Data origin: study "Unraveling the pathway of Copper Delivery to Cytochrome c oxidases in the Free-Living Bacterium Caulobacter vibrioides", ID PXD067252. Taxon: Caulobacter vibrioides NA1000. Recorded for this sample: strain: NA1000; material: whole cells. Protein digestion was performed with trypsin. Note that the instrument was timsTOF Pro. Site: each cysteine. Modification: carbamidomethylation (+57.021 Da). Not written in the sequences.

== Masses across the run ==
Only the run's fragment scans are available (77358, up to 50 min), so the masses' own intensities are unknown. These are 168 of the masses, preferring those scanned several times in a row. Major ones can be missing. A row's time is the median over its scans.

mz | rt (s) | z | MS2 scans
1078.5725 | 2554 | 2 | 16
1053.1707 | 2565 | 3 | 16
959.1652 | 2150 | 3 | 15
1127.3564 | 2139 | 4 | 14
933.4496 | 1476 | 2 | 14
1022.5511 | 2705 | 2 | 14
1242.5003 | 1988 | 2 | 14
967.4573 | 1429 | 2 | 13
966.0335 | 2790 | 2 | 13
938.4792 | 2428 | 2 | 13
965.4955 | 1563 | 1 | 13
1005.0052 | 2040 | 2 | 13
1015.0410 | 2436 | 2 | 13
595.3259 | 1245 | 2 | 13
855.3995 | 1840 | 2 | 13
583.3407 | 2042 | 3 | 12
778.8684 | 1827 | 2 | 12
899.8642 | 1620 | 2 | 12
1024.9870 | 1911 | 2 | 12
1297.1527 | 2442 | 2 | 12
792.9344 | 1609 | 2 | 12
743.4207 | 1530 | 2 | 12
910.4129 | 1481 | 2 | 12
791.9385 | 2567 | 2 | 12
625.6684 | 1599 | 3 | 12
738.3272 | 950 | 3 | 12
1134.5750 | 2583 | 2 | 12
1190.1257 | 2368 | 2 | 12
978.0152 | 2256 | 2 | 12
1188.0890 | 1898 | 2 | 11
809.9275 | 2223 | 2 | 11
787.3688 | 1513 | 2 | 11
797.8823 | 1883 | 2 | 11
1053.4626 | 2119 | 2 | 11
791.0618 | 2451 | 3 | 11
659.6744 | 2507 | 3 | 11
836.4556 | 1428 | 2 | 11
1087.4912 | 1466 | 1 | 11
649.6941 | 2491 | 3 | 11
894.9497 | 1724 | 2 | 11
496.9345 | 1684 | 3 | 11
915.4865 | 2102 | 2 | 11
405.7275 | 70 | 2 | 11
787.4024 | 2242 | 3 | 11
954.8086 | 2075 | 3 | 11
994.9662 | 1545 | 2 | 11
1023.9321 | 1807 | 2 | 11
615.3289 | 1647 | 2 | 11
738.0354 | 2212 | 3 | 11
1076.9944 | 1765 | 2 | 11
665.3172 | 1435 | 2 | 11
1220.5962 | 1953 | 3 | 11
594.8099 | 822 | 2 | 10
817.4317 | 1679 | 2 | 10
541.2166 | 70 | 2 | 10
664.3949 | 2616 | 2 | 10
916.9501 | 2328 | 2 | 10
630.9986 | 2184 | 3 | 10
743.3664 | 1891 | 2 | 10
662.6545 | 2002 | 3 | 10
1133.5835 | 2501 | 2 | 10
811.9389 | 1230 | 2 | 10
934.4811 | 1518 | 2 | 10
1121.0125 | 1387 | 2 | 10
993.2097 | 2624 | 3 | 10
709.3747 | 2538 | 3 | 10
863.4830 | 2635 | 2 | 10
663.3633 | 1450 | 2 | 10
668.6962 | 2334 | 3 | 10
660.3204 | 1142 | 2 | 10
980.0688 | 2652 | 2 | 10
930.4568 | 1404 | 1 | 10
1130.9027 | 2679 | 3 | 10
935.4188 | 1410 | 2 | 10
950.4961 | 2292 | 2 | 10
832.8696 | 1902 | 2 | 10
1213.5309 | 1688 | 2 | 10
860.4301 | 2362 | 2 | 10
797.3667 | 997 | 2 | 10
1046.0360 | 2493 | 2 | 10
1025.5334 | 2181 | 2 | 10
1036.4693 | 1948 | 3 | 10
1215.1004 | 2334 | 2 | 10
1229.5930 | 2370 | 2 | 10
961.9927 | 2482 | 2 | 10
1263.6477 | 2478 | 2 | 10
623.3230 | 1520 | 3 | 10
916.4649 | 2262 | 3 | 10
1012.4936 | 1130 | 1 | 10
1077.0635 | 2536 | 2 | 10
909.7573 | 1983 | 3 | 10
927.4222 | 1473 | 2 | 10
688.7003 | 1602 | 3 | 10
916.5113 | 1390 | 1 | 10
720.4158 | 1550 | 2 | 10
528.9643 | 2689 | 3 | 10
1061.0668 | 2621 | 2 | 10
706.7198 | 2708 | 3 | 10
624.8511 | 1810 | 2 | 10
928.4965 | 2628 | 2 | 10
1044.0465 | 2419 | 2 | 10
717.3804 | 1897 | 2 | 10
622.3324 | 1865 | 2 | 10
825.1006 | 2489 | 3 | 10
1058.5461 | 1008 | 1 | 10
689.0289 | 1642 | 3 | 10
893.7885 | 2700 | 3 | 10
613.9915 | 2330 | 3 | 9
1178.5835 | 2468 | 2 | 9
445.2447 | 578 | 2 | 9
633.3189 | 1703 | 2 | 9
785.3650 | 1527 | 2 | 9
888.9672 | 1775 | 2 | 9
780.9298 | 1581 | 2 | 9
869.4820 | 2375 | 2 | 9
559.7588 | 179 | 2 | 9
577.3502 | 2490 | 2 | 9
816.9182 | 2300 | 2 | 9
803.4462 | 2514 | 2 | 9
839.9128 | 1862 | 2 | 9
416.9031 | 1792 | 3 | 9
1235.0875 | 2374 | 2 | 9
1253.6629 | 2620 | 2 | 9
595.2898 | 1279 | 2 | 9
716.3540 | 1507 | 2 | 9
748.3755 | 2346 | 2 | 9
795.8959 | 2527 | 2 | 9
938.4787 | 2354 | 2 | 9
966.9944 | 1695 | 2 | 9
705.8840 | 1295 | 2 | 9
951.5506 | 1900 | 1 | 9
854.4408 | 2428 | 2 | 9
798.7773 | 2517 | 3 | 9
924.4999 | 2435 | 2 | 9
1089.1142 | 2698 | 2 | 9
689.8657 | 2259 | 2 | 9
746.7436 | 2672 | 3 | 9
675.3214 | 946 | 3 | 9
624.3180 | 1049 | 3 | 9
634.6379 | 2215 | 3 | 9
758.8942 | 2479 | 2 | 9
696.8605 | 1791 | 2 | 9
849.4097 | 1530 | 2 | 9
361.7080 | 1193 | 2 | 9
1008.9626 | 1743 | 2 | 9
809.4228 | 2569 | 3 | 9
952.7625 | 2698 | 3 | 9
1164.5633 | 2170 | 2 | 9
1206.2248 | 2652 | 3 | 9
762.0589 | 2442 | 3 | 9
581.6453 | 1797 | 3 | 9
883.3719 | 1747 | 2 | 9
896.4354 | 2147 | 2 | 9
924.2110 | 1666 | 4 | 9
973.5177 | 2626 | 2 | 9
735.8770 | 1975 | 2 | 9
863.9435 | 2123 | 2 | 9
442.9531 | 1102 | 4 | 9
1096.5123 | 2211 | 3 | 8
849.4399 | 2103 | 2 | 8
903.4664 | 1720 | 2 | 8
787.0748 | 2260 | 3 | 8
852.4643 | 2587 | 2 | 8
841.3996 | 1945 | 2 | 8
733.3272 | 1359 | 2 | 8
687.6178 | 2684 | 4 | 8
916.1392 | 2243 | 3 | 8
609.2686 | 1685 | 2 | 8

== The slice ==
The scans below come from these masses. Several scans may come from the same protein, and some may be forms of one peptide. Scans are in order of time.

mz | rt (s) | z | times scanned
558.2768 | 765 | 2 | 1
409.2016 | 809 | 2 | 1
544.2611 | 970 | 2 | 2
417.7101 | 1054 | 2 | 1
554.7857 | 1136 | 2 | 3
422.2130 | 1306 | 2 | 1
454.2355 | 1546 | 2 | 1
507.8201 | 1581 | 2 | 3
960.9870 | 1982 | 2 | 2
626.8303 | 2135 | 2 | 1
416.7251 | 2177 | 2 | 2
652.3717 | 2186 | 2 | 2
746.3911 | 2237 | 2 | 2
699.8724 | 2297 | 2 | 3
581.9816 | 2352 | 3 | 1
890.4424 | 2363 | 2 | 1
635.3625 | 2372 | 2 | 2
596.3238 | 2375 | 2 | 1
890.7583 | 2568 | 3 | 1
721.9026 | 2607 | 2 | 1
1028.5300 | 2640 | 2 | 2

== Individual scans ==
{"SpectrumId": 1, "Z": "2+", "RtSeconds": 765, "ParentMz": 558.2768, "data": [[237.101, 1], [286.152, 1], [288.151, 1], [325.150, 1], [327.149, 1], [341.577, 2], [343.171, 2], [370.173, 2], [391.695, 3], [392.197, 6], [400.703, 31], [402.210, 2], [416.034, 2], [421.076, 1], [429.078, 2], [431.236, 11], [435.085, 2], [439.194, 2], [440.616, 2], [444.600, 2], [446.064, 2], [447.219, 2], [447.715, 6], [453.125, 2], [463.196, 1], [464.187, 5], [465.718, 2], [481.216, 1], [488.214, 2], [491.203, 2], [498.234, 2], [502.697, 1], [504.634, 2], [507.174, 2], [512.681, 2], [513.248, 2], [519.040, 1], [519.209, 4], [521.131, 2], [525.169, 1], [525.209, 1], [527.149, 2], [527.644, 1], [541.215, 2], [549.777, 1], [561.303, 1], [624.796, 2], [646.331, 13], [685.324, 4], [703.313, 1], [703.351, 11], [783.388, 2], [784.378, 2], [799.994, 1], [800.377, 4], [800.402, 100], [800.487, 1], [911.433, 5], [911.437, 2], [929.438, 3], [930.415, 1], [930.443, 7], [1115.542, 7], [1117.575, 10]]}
Best match: SVEPGSQGAQR - 0.99
Protein: Fumarylacetoacetate hydrolase family protein (xylX, A0A0H3C4T2)
Peak identities: y2-NH3+ = 286.15, a3+ = 288.15, y7-H2O++ = 343.17, internal PGSQ = 370.17, y8-H2O++ = 391.70, y8-NH3++ = 392.20, y8++ = 400.70, y4+ = 431.24, internal PGSQGA = 498.23, y6+ = 646.33, b7+ = 685.32, y7+ = 703.35, y8-NH3+ = 783.39, y8+ = 800.40, y9-H2O+ = 911.43, y9+ = 929.44, precursor+ = 1115.54

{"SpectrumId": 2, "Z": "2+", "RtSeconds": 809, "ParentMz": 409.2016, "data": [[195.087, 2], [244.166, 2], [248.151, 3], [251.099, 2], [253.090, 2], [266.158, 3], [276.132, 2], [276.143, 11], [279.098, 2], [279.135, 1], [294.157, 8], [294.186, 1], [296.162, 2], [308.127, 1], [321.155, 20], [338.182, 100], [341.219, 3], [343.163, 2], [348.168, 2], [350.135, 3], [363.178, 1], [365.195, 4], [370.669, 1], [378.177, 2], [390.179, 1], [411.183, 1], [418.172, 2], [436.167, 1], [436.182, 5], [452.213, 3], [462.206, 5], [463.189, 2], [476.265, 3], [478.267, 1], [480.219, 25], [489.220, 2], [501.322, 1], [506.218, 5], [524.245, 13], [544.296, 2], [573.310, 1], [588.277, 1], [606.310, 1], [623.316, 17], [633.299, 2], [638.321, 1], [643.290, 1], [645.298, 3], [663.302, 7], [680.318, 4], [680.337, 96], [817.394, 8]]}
Best match: HGVADYR - 0.99
Protein: ATP phosphoribosyltransferase (hisG, B8H5P6)
Peak identities: b2+ = 195.09, a3+ = 266.16, b3-H2O+ = 276.14, internal DY = 279.10, b3+ = 294.16, y2-NH3+ = 321.16, y2+ = 338.18, internal GVAD = 343.16, internal ADY = 350.14, b4+ = 365.20, y3-NH3+ = 436.18, b5-H2O+ = 462.21, b5+ = 480.22, y4+ = 524.25, y5+ = 623.32, b6+ = 643.29, y6-NH3+ = 663.30, y6+ = 680.34, precursor+ = 817.39

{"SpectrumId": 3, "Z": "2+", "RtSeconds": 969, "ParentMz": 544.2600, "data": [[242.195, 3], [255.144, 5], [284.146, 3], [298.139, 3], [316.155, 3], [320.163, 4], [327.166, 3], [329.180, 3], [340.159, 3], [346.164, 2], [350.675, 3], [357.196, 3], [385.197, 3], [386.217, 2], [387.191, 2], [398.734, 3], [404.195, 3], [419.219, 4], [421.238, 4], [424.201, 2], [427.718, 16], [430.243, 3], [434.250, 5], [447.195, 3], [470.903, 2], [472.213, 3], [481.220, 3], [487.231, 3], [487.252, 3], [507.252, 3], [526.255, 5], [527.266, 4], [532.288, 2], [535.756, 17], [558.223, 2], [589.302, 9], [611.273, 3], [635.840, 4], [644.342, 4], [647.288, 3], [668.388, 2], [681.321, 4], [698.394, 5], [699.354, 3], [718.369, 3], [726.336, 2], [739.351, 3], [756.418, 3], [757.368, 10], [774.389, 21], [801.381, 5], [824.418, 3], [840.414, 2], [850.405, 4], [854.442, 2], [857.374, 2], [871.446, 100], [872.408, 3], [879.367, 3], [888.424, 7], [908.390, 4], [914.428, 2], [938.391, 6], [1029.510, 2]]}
Best match: DTPGQGFTHK - 0.90
Protein: Fumarylacetoacetate hydrolase family protein (xylX, A0A0H3C4T2)
Peak identities: internal PGQG = 340.16, y6-NH3++ = 350.68, y8-NH3++ = 427.72, internal PGQGF = 487.23, y4+ = 532.29, precursor-NH3++ = 535.76, y5+ = 589.30, y6-H2O+ = 699.35, y7-NH3+ = 757.37, y7+ = 774.39, y8+ = 871.45

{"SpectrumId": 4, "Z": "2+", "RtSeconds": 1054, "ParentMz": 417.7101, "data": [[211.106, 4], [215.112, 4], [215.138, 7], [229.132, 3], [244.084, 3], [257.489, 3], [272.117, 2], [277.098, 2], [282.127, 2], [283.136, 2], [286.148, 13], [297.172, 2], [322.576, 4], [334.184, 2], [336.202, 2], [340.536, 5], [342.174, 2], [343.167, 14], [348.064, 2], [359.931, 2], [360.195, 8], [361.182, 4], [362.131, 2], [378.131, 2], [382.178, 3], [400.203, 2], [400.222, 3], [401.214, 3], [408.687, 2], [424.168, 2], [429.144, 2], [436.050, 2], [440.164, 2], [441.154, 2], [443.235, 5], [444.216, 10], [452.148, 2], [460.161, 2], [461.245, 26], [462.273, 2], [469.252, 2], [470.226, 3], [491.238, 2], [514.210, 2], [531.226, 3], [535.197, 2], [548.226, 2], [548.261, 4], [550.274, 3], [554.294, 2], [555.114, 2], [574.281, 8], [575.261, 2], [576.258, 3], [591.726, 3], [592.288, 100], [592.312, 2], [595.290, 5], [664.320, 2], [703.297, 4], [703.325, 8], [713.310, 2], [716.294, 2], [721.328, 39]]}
Best match: LEMTGGAR - 0.99
Protein: ATP phosphoribosyltransferase (hisG, B8H5P6)
Peak identities: a2+ = 215.14, y2-NH3+ = 229.13, y3-NH3+ = 286.15, y4-NH3+ = 343.17, y4+ = 360.20, y5-H2O+ = 443.24, y5-NH3+ = 444.22, y5+ = 461.25, y6-H2O+ = 574.28, y6-NH3+ = 575.26, y6+ = 592.29, y7-H2O+ = 703.33, y7+ = 721.33

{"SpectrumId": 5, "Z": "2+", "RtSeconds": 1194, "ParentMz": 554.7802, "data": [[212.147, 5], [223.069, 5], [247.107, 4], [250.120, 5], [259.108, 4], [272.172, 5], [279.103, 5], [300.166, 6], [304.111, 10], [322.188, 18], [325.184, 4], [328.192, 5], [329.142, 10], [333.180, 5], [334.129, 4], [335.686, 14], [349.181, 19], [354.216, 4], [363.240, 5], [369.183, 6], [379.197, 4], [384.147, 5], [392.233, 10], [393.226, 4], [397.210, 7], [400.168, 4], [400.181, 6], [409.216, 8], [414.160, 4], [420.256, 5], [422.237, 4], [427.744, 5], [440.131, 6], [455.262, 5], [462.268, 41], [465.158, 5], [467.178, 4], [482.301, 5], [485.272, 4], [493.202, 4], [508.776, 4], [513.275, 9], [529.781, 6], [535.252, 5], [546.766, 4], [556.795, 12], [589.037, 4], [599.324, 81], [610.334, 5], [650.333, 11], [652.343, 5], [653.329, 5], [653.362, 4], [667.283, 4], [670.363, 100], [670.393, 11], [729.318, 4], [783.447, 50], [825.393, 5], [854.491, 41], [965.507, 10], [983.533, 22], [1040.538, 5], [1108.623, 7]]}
Best match: none found

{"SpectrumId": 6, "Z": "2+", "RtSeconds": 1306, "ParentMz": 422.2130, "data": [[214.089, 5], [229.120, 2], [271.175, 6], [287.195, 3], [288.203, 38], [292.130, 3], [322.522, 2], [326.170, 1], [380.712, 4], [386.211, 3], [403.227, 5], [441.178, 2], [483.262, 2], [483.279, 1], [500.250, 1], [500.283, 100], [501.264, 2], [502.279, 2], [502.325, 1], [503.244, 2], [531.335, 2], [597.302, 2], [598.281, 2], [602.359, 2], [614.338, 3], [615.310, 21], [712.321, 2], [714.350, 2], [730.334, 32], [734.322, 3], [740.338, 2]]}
Best match: LDDPDLR - 0.99
Protein: Lipid-A-disaccharide synthase (lpxB, A0A0H3C7X4)
Peak identities: b2+ = 229.12, y2-NH3+ = 271.18, y2+ = 288.20, internal PDL = 326.17, y3+ = 403.23, y4-NH3+ = 483.26, y4+ = 500.28, y5-H2O+ = 597.30, y5-NH3+ = 598.28, y5+ = 615.31, y6-H2O+ = 712.32, y6+ = 730.33

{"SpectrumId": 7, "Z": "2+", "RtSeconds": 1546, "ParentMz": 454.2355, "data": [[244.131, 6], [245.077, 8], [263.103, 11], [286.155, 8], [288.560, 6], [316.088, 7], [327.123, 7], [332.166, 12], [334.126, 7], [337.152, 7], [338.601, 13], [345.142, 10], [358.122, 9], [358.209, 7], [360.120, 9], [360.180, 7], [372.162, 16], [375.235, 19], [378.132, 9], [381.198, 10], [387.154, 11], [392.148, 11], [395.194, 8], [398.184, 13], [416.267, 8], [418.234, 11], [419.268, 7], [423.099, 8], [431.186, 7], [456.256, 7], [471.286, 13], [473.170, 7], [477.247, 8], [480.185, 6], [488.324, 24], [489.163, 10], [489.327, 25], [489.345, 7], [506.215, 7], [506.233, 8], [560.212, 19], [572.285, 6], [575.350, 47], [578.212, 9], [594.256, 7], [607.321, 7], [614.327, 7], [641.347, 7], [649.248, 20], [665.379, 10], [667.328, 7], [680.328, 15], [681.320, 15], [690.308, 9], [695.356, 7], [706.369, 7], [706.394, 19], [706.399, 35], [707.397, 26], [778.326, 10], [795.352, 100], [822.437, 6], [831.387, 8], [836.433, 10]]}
Best match: SNMSLISR - 0.85
Protein: Fumarylacetoacetate hydrolase family protein (xylX, A0A0H3C4T2)
Peak identities: y3-NH3+ = 358.21, y3+ = 375.24, y4-NH3+ = 471.29, y4+ = 488.32, y5+ = 575.35, y6+ = 706.39

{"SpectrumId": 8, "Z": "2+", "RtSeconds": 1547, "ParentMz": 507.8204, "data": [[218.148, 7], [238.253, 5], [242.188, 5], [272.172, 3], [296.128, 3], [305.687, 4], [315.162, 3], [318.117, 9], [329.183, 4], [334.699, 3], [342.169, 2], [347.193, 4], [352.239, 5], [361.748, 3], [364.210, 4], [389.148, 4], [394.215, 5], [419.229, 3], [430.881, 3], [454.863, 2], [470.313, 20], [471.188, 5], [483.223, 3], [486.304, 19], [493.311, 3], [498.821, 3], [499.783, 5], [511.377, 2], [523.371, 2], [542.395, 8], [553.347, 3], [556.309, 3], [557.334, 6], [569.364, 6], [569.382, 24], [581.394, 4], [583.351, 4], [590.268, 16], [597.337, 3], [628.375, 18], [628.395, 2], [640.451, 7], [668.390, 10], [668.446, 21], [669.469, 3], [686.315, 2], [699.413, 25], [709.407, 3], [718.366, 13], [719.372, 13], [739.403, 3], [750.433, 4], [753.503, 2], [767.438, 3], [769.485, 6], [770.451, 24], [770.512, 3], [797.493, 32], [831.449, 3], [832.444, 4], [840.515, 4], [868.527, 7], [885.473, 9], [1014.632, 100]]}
Best match: RLLSVVEAK - 0.98
Protein: ATP phosphoribosyltransferase (hisG, B8H5P6)
Peak identities: y2+ = 218.15, y3-H2O+ = 329.18, y3+ = 347.19, b4+ = 470.31, precursor-H2O++ = 498.82, b5+ = 569.38, a6+ = 640.45, b6+ = 668.45, b7+ = 797.49, y8-H2O+ = 840.52, b8+ = 868.53, precursor+ = 1014.63
Likely also present: MDAAAATLPR (2+), giving y2+ = 272.17, b4+ = 389.15, y4+ = 486.30, y6+ = 628.38, y7+ = 699.41, y8+ = 770.45

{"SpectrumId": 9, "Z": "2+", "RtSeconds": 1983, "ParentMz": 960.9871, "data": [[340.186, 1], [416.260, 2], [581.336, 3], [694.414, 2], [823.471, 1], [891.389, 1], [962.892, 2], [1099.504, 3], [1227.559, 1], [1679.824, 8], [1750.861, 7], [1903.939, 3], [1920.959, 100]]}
Best match: AVAPELIQHACEGEGLAR - 0.90
Protein: Lipid-A-disaccharide synthase (lpxB, A0A0H3C7X4)
Peak identities: internal PEL = 340.19, y4+ = 416.26, b6+ = 581.34, b7+ = 694.41, y8+ = 891.39, y10+ = 1099.50, y11+ = 1227.56, y15+ = 1679.82, y16+ = 1750.86, precursor+ = 1920.96

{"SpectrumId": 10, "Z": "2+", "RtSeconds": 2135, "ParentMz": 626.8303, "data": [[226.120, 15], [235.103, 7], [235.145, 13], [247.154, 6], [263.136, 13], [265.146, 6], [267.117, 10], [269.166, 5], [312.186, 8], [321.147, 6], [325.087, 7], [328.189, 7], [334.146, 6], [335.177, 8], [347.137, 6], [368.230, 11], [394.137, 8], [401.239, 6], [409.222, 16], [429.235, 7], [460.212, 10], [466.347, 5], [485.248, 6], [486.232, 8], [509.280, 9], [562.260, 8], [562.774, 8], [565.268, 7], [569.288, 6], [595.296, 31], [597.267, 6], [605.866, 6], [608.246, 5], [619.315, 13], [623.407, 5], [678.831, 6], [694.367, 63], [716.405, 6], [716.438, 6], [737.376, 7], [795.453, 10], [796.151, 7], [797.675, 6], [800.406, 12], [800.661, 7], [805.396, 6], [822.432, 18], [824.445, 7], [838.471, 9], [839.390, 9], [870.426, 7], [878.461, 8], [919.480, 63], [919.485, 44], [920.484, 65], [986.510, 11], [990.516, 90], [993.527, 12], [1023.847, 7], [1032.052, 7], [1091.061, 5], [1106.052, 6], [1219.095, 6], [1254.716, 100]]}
Best match: YVAPQVWAYR - 0.99
Protein: Lipid-A-disaccharide synthase (lpxB, A0A0H3C7X4)
Peak identities: a2+ = 235.15, b2+ = 263.14, y3+ = 409.22, internal QVWA = 485.25, y4+ = 595.30, y5+ = 694.37, y6-NH3+ = 805.40, y6+ = 822.43, y7+ = 919.48, y7+ M+1 = 920.48, y8+ = 990.52

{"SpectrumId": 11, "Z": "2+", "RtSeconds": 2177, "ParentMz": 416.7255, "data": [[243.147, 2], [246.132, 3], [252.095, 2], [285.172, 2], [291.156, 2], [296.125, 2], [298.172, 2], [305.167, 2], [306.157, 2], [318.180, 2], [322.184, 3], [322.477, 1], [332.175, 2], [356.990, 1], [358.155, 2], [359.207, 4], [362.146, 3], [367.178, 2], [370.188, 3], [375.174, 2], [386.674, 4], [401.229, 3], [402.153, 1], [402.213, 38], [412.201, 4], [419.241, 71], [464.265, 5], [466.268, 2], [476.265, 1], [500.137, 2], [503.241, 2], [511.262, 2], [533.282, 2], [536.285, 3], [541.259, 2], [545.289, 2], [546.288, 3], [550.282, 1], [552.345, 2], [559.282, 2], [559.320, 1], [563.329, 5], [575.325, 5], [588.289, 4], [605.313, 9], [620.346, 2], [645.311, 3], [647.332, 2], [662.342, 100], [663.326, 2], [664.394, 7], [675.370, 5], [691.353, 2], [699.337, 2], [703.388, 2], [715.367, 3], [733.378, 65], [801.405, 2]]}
Best match: VAGWPFR - 0.99
Protein: Lipid-A-disaccharide synthase (lpxB, A0A0H3C7X4)
Peak identities: y2-NH3+ = 305.17, y2+ = 322.18, y3-H2O+ = 401.23, y3-NH3+ = 402.21, y3+ = 419.24, b5+ = 511.26, y4-NH3+ = 588.29, y4+ = 605.31, y5-NH3+ = 645.31, y5+ = 662.34, y6+ = 733.38

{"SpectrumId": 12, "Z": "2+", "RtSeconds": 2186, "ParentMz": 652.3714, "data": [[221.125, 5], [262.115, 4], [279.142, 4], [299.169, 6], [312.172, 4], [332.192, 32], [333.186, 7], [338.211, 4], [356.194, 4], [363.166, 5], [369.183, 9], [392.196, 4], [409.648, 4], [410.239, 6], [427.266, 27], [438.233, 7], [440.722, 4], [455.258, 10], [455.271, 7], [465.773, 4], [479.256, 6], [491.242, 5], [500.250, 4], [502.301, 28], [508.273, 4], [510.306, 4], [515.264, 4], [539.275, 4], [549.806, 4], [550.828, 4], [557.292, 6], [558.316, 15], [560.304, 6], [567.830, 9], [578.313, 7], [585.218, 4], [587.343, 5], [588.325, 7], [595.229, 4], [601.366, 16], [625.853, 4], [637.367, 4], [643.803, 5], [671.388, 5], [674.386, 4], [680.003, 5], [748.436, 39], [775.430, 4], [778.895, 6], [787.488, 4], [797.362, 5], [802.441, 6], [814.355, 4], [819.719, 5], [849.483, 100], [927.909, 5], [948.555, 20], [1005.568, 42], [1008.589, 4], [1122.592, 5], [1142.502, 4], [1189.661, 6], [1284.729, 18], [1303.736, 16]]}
Best match: LGQGVTFVGIGGAK - 0.99
Protein: Lipid-A-disaccharide synthase (lpxB, A0A0H3C7X4)
Peak identities: b3+ = 299.17, y4+ = 332.19, b4+ = 356.19, a5+ = 427.27, b5-NH3+ = 438.23, b5+ = 455.26, y10-H2O++ = 465.77, y6+ = 502.30, b6-NH3+ = 539.28, y12-H2O++ = 558.32, y7+ = 601.37, y8+ = 748.44, b8+ = 802.44, y9+ = 849.48, y10+ = 948.56, y11+ = 1005.57, precursor+ = 1303.74

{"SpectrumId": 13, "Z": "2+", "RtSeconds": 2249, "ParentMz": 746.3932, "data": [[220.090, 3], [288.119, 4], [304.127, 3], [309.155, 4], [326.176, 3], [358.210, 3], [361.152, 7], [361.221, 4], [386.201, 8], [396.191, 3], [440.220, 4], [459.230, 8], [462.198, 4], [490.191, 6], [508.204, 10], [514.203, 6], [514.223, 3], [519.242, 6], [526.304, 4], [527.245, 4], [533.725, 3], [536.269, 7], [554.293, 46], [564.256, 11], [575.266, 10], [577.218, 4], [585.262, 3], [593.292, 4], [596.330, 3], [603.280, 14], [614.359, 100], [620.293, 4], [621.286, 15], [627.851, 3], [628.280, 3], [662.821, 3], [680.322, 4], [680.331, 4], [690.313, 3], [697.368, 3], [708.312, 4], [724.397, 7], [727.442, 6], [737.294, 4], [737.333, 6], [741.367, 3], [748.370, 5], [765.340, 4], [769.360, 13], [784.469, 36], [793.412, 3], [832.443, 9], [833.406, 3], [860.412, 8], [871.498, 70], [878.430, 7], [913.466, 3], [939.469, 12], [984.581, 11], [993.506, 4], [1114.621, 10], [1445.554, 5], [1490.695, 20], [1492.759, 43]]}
Best match: GYSAELSGLPGVSVR - 0.90
Protein: ATP phosphoribosyltransferase (hisG, B8H5P6)
Peak identities: internal SAE = 288.12, b4-H2O+ = 361.15, y3+ = 361.22, b5-H2O+ = 490.19, b5+ = 508.20, a6+ = 593.29, b6-H2O+ = 603.28, y6+ = 614.36, b6+ = 621.29, a7+ = 680.32, b7-H2O+ = 690.31, b7+ = 708.31, y7+ = 727.44, b8+ = 765.34, y8+ = 784.47, b9-H2O+ = 860.41, y9+ = 871.50, b9+ = 878.43, y10+ = 984.58

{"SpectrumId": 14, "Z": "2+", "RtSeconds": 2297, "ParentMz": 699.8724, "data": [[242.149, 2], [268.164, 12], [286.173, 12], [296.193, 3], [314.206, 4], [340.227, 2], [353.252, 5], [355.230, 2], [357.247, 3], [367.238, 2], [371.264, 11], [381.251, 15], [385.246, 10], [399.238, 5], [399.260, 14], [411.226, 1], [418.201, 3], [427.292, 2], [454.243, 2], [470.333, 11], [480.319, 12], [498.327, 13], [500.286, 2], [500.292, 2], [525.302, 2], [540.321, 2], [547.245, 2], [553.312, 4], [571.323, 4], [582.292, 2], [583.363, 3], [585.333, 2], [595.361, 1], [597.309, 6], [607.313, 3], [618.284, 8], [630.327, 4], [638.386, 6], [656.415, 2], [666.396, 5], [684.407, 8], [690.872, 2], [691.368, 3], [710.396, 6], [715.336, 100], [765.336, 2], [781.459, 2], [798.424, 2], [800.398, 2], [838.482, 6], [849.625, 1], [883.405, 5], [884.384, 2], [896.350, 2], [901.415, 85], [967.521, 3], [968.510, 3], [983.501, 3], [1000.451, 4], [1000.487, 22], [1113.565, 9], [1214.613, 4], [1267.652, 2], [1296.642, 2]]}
Best match: LATLVWPAEQDR - 0.99
Protein: ATP phosphoribosyltransferase (hisG, B8H5P6)
Peak identities: b3-H2O+ = 268.16, b3+ = 286.17, internal TLV = 314.21, a4+ = 371.26, b4-H2O+ = 381.25, internal ATLV = 385.25, internal LVW = 399.24, b4+ = 399.26, y3+ = 418.20, internal VWPA = 454.24, a5+ = 470.33, b5-H2O+ = 480.32, b5+ = 498.33, internal TLVW = 500.29, y4+ = 547.25, y5+ = 618.28, a6+ = 656.42, b6-H2O+ = 666.40, b6+ = 684.41, precursor-H2O++ = 690.87, y6+ = 715.34, b7+ = 781.46, y7-H2O+ = 883.41, y7-NH3+ = 884.38, y7+ = 901.42, y8+ = 1000.49, y9+ = 1113.57, y10+ = 1214.61, y11-H2O+ = 1267.65
Likely also present: AMKGELPANAFEALDAHIAK (3+), giving b6+ = 630.33, y8+ = 838.48, y9+ = 967.52, b10+ = 983.50

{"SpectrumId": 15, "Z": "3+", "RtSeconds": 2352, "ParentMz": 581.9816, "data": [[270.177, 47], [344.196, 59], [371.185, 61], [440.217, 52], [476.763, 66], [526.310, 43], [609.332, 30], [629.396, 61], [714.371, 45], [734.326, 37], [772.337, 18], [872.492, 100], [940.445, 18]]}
Best match: VMLVAAEASGDALGAGLAK - 0.60
Protein: Lipid-A-disaccharide synthase (lpxB, A0A0H3C7X4), if the peptide is right
Peak identities: b3+ = 344.20, y7+ = 629.40, b7+ = 714.37, y10+ = 872.49

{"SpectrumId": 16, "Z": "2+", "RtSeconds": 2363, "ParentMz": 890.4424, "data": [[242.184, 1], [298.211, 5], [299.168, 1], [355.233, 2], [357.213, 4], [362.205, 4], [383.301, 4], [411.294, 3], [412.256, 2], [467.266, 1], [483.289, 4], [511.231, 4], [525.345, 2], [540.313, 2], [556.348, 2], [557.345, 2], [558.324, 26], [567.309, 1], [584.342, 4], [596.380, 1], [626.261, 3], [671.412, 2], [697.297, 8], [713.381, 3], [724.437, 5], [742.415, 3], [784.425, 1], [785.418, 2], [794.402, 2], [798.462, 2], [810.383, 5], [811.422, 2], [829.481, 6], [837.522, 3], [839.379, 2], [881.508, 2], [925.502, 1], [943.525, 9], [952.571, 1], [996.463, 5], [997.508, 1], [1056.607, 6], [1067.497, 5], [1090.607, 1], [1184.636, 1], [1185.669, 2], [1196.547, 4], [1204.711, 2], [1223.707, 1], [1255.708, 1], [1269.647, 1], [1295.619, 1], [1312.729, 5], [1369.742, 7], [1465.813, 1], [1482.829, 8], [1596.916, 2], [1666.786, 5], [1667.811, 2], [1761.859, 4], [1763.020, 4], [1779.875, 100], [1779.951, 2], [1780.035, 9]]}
Best match: LKDQVEAWLADCGFK - 0.99
Protein: ATP phosphoribosyltransferase (hisG, B8H5P6)
Peak identities: b2+ = 242.18, b3+ = 357.21, b4-H2O+ = 467.27, y4+ = 511.23, a5+ = 556.35, b5-NH3+ = 567.31, b5+ = 584.34, y5+ = 626.26, y6+ = 697.30, b6+ = 713.38, b7+ = 784.43, y7+ = 810.38, y8+ = 996.46, y9+ = 1067.50, y10+ = 1196.55, b11+ = 1269.65, y11+ = 1295.62, y14+ = 1666.79, precursor+ = 1779.88
Likely also present: IAIIGGAQLNGTIPVSGAK (2+), giving b3+ = 298.21, y4+ = 362.21, b4+ = 411.29, y6+ = 558.32, b7+ = 596.38, y7+ = 671.41, b8+ = 724.44, y9+ = 829.48, b9+ = 837.52, y10+ = 943.53, y11+ = 1056.61, y13+ = 1255.71, y14+ = 1312.73, y15+ = 1369.74, y16+ = 1482.83

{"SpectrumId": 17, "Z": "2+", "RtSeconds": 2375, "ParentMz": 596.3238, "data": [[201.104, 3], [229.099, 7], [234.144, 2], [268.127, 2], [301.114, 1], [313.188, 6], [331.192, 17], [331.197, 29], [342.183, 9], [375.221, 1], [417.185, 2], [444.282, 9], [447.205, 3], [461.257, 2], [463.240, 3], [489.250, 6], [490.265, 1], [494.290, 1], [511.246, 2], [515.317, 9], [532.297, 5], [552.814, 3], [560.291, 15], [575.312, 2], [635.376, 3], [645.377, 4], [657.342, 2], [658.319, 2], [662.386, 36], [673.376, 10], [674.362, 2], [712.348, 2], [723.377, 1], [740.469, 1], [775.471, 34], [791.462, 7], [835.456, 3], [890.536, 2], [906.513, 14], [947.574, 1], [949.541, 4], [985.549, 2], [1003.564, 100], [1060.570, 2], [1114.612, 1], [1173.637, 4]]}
Best match: STPMIFAIPSK - 0.99
Protein: ATP phosphoribosyltransferase (hisG, B8H5P6)
Peak identities: internal PM-CO = 201.10, internal PM = 229.10, y2+ = 234.14, b3-H2O+ = 268.13, y3-H2O+ = 313.19, y3+ = 331.20, internal PMI = 342.18, b4+ = 417.19, y4+ = 444.28, internal MIFA = 463.24, internal PMIF = 489.25, y5+ = 515.32, y10++ = 552.81, internal PMIFA = 560.29, y6+ = 662.39, internal PMIFAI = 673.38, y7+ = 775.47, y8+ = 906.51, y9-H2O+ = 985.55, y9+ = 1003.56
Likely also present: DAGGVGVFIIDK (2+), giving b4+ = 301.11, y3+ = 375.22, y5+ = 635.38, y7+ = 791.46, y8+ = 890.54

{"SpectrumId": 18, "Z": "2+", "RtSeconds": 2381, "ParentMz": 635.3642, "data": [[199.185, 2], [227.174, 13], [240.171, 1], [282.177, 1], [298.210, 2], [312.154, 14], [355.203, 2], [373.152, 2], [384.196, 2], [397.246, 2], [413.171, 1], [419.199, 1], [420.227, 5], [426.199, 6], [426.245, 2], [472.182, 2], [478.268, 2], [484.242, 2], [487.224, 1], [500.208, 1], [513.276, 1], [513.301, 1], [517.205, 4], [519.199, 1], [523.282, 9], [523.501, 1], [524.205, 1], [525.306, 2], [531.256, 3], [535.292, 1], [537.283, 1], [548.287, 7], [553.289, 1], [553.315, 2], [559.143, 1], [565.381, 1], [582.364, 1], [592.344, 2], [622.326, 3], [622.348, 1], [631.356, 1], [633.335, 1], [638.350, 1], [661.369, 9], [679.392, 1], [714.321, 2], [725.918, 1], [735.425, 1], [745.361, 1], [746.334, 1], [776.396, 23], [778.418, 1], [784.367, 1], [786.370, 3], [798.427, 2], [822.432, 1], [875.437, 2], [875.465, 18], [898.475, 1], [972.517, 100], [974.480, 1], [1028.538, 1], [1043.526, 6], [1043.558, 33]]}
Best match: LLAPVDLQCLK - 0.99
Protein: Fumarylacetoacetate hydrolase family protein (xylX, A0A0H3C4T2)
Peak identities: b2+ = 227.17, b3+ = 298.21, internal PVD = 312.15, y3+ = 420.23, y9-H2O++ = 513.28, internal DLQC = 517.21, y4-NH3+ = 531.26, y4+ = 548.29, y5+ = 661.37, y6+ = 776.40, y7+ = 875.47, y8+ = 972.52, y9+ = 1043.56

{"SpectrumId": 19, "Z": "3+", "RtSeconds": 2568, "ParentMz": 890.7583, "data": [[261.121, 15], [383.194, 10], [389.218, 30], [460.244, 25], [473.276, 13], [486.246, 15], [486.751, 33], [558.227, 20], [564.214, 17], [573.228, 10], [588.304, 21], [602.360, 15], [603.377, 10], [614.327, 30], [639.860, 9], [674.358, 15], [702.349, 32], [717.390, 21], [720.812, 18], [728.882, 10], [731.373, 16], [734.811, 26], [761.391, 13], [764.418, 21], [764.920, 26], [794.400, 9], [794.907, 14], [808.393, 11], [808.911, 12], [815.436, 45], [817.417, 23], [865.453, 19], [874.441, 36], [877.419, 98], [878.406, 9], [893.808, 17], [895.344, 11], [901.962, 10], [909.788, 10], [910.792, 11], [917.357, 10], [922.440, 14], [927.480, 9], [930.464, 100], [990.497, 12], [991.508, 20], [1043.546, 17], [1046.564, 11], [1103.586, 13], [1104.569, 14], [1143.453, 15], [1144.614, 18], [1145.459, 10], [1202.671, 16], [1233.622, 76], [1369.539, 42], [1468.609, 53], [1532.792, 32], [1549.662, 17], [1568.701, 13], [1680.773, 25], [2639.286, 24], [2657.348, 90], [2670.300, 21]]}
Best match: YDSHWNNPEPEVVLLCDGSGLIR - 0.90
Protein: Fumarylacetoacetate hydrolase family protein (xylX, A0A0H3C4T2)
Peak identities: y9-H2O++ = 486.75, y6+ = 602.36, y7+ = 717.39, b12++ = 734.81, y14++ = 764.42, y14++ M+1 = 764.92, y8+ = 877.42, b7+ = 917.36, y9+ = 990.50, y18++ = 991.51, y10+ = 1103.59, b9+ = 1143.45, y11+ = 1202.67, b11+ = 1369.54, b12+ = 1468.61, b13-H2O+ = 1549.66, b14+ = 1680.77

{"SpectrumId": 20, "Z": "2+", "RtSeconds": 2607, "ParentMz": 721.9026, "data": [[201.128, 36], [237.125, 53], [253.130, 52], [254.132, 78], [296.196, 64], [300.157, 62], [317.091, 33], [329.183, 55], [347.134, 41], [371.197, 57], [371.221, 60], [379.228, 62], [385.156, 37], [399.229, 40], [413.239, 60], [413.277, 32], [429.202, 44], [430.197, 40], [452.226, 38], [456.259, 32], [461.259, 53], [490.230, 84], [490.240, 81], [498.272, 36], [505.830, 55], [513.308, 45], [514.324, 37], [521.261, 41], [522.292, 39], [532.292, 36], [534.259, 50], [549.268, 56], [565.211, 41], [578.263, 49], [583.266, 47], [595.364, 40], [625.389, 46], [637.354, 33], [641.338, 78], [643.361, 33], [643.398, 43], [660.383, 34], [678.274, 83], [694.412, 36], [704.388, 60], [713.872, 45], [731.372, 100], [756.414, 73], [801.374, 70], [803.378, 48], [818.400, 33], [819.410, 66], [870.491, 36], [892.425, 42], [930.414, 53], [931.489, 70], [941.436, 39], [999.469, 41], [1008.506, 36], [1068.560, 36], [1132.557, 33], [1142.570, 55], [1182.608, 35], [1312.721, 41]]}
Best match: AVDLLLSIQPMDK - 0.90
Protein: Lipid-A-disaccharide synthase (lpxB, A0A0H3C7X4)
Peak identities: y4+ = 490.23, b6+ = 625.39, b7-H2O+ = 694.41, y6+ = 731.37, y7-NH3+ = 801.37, y7+ = 818.40, y8+ = 931.49

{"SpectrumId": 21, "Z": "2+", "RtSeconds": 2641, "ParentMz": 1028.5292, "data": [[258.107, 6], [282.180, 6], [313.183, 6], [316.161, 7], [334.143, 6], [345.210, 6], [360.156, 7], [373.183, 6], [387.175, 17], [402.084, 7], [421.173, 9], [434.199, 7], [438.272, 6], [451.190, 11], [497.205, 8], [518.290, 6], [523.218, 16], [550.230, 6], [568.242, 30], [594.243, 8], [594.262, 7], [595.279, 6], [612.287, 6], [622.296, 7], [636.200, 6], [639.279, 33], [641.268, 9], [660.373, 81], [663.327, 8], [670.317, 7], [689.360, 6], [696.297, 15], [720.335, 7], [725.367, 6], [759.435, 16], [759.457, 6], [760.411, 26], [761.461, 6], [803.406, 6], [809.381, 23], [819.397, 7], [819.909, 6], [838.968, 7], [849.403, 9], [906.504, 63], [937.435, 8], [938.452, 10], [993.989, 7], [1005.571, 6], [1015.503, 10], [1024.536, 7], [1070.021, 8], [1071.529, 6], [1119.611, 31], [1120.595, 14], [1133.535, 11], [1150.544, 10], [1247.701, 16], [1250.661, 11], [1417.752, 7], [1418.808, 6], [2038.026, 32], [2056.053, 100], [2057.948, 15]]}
Best match: AYFDAAGLQNVFVGNSALAK - 0.99
Protein: Lipid-A-disaccharide synthase (lpxB, A0A0H3C7X4)
Peak identities: internal DAA = 258.11, b4+ = 497.21, b5-H2O+ = 550.23, b5+ = 568.24, b6+ = 639.28, y7+ = 660.37, b7+ = 696.30, y8+ = 759.44, b8+ = 809.38, y9+ = 906.50, b9+ = 937.44, y10+ = 1005.57, y11+ = 1119.61, b11-NH3+ = 1133.54, b11+ = 1150.54, y14+ = 1417.75, precursor+ = 2056.05

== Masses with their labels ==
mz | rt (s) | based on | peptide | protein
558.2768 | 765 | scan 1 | SVEPGSQGAQR | xylX
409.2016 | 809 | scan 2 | HGVADYR | hisG
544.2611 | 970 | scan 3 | DTPGQGFTHK | xylX
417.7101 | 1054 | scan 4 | LEMTGGAR | hisG
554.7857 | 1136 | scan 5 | unknown | -
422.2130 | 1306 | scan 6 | LDDPDLR | lpxB
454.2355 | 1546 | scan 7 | SNMSLISR | xylX
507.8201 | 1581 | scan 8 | RLLSVVEAK | hisG
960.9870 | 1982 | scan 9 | AVAPELIQHACEGEGLAR | lpxB
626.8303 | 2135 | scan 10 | YVAPQVWAYR | lpxB
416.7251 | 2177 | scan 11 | VAGWPFR | lpxB
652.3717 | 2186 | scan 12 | LGQGVTFVGIGGAK | lpxB
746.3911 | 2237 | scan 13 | GYSAELSGLPGVSVR | hisG
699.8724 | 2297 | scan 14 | LATLVWPAEQDR | hisG
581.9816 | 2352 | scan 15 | VMLVAAEASGDALGAGLAK (uncertain) | lpxB, if the peptide is right
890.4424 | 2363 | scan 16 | LKDQVEAWLADCGFK | hisG
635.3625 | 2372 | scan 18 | LLAPVDLQCLK | xylX
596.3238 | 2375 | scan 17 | STPMIFAIPSK | hisG
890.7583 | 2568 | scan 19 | YDSHWNNPEPEVVLLCDGSGLIR | xylX
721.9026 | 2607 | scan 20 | AVDLLLSIQPMDK | lpxB
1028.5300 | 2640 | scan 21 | AYFDAAGLQNVFVGNSALAK | lpxB

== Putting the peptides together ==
- Scans 1, 3, 7, 18 and 19: 5 peptides of Fumarylacetoacetate hydrolase family protein (xylX, A0A0H3C4T2). These scans cover residues 88-98, 141-151, 196-218, 288-295 and 330-339 of its 384 residues.
- Scans 2, 4, 8, 13, 14, 16 and 17: 7 peptides of ATP phosphoribosyltransferase (hisG, B8H5P6). These scans cover residues 2-12, 15-52, 151-157, 225-233 and 239-250 of its 320 residues.
- Scans 6, 9, 10, 11, 12, 20 and 21: 7 peptides of Lipid-A-disaccharide synthase (lpxB, A0A0H3C7X4). These scans cover residues 35-48, 125-134, 144-176, 249-255, 326-343 and 349-355 of its 398 residues. Scan 15 may belong here too.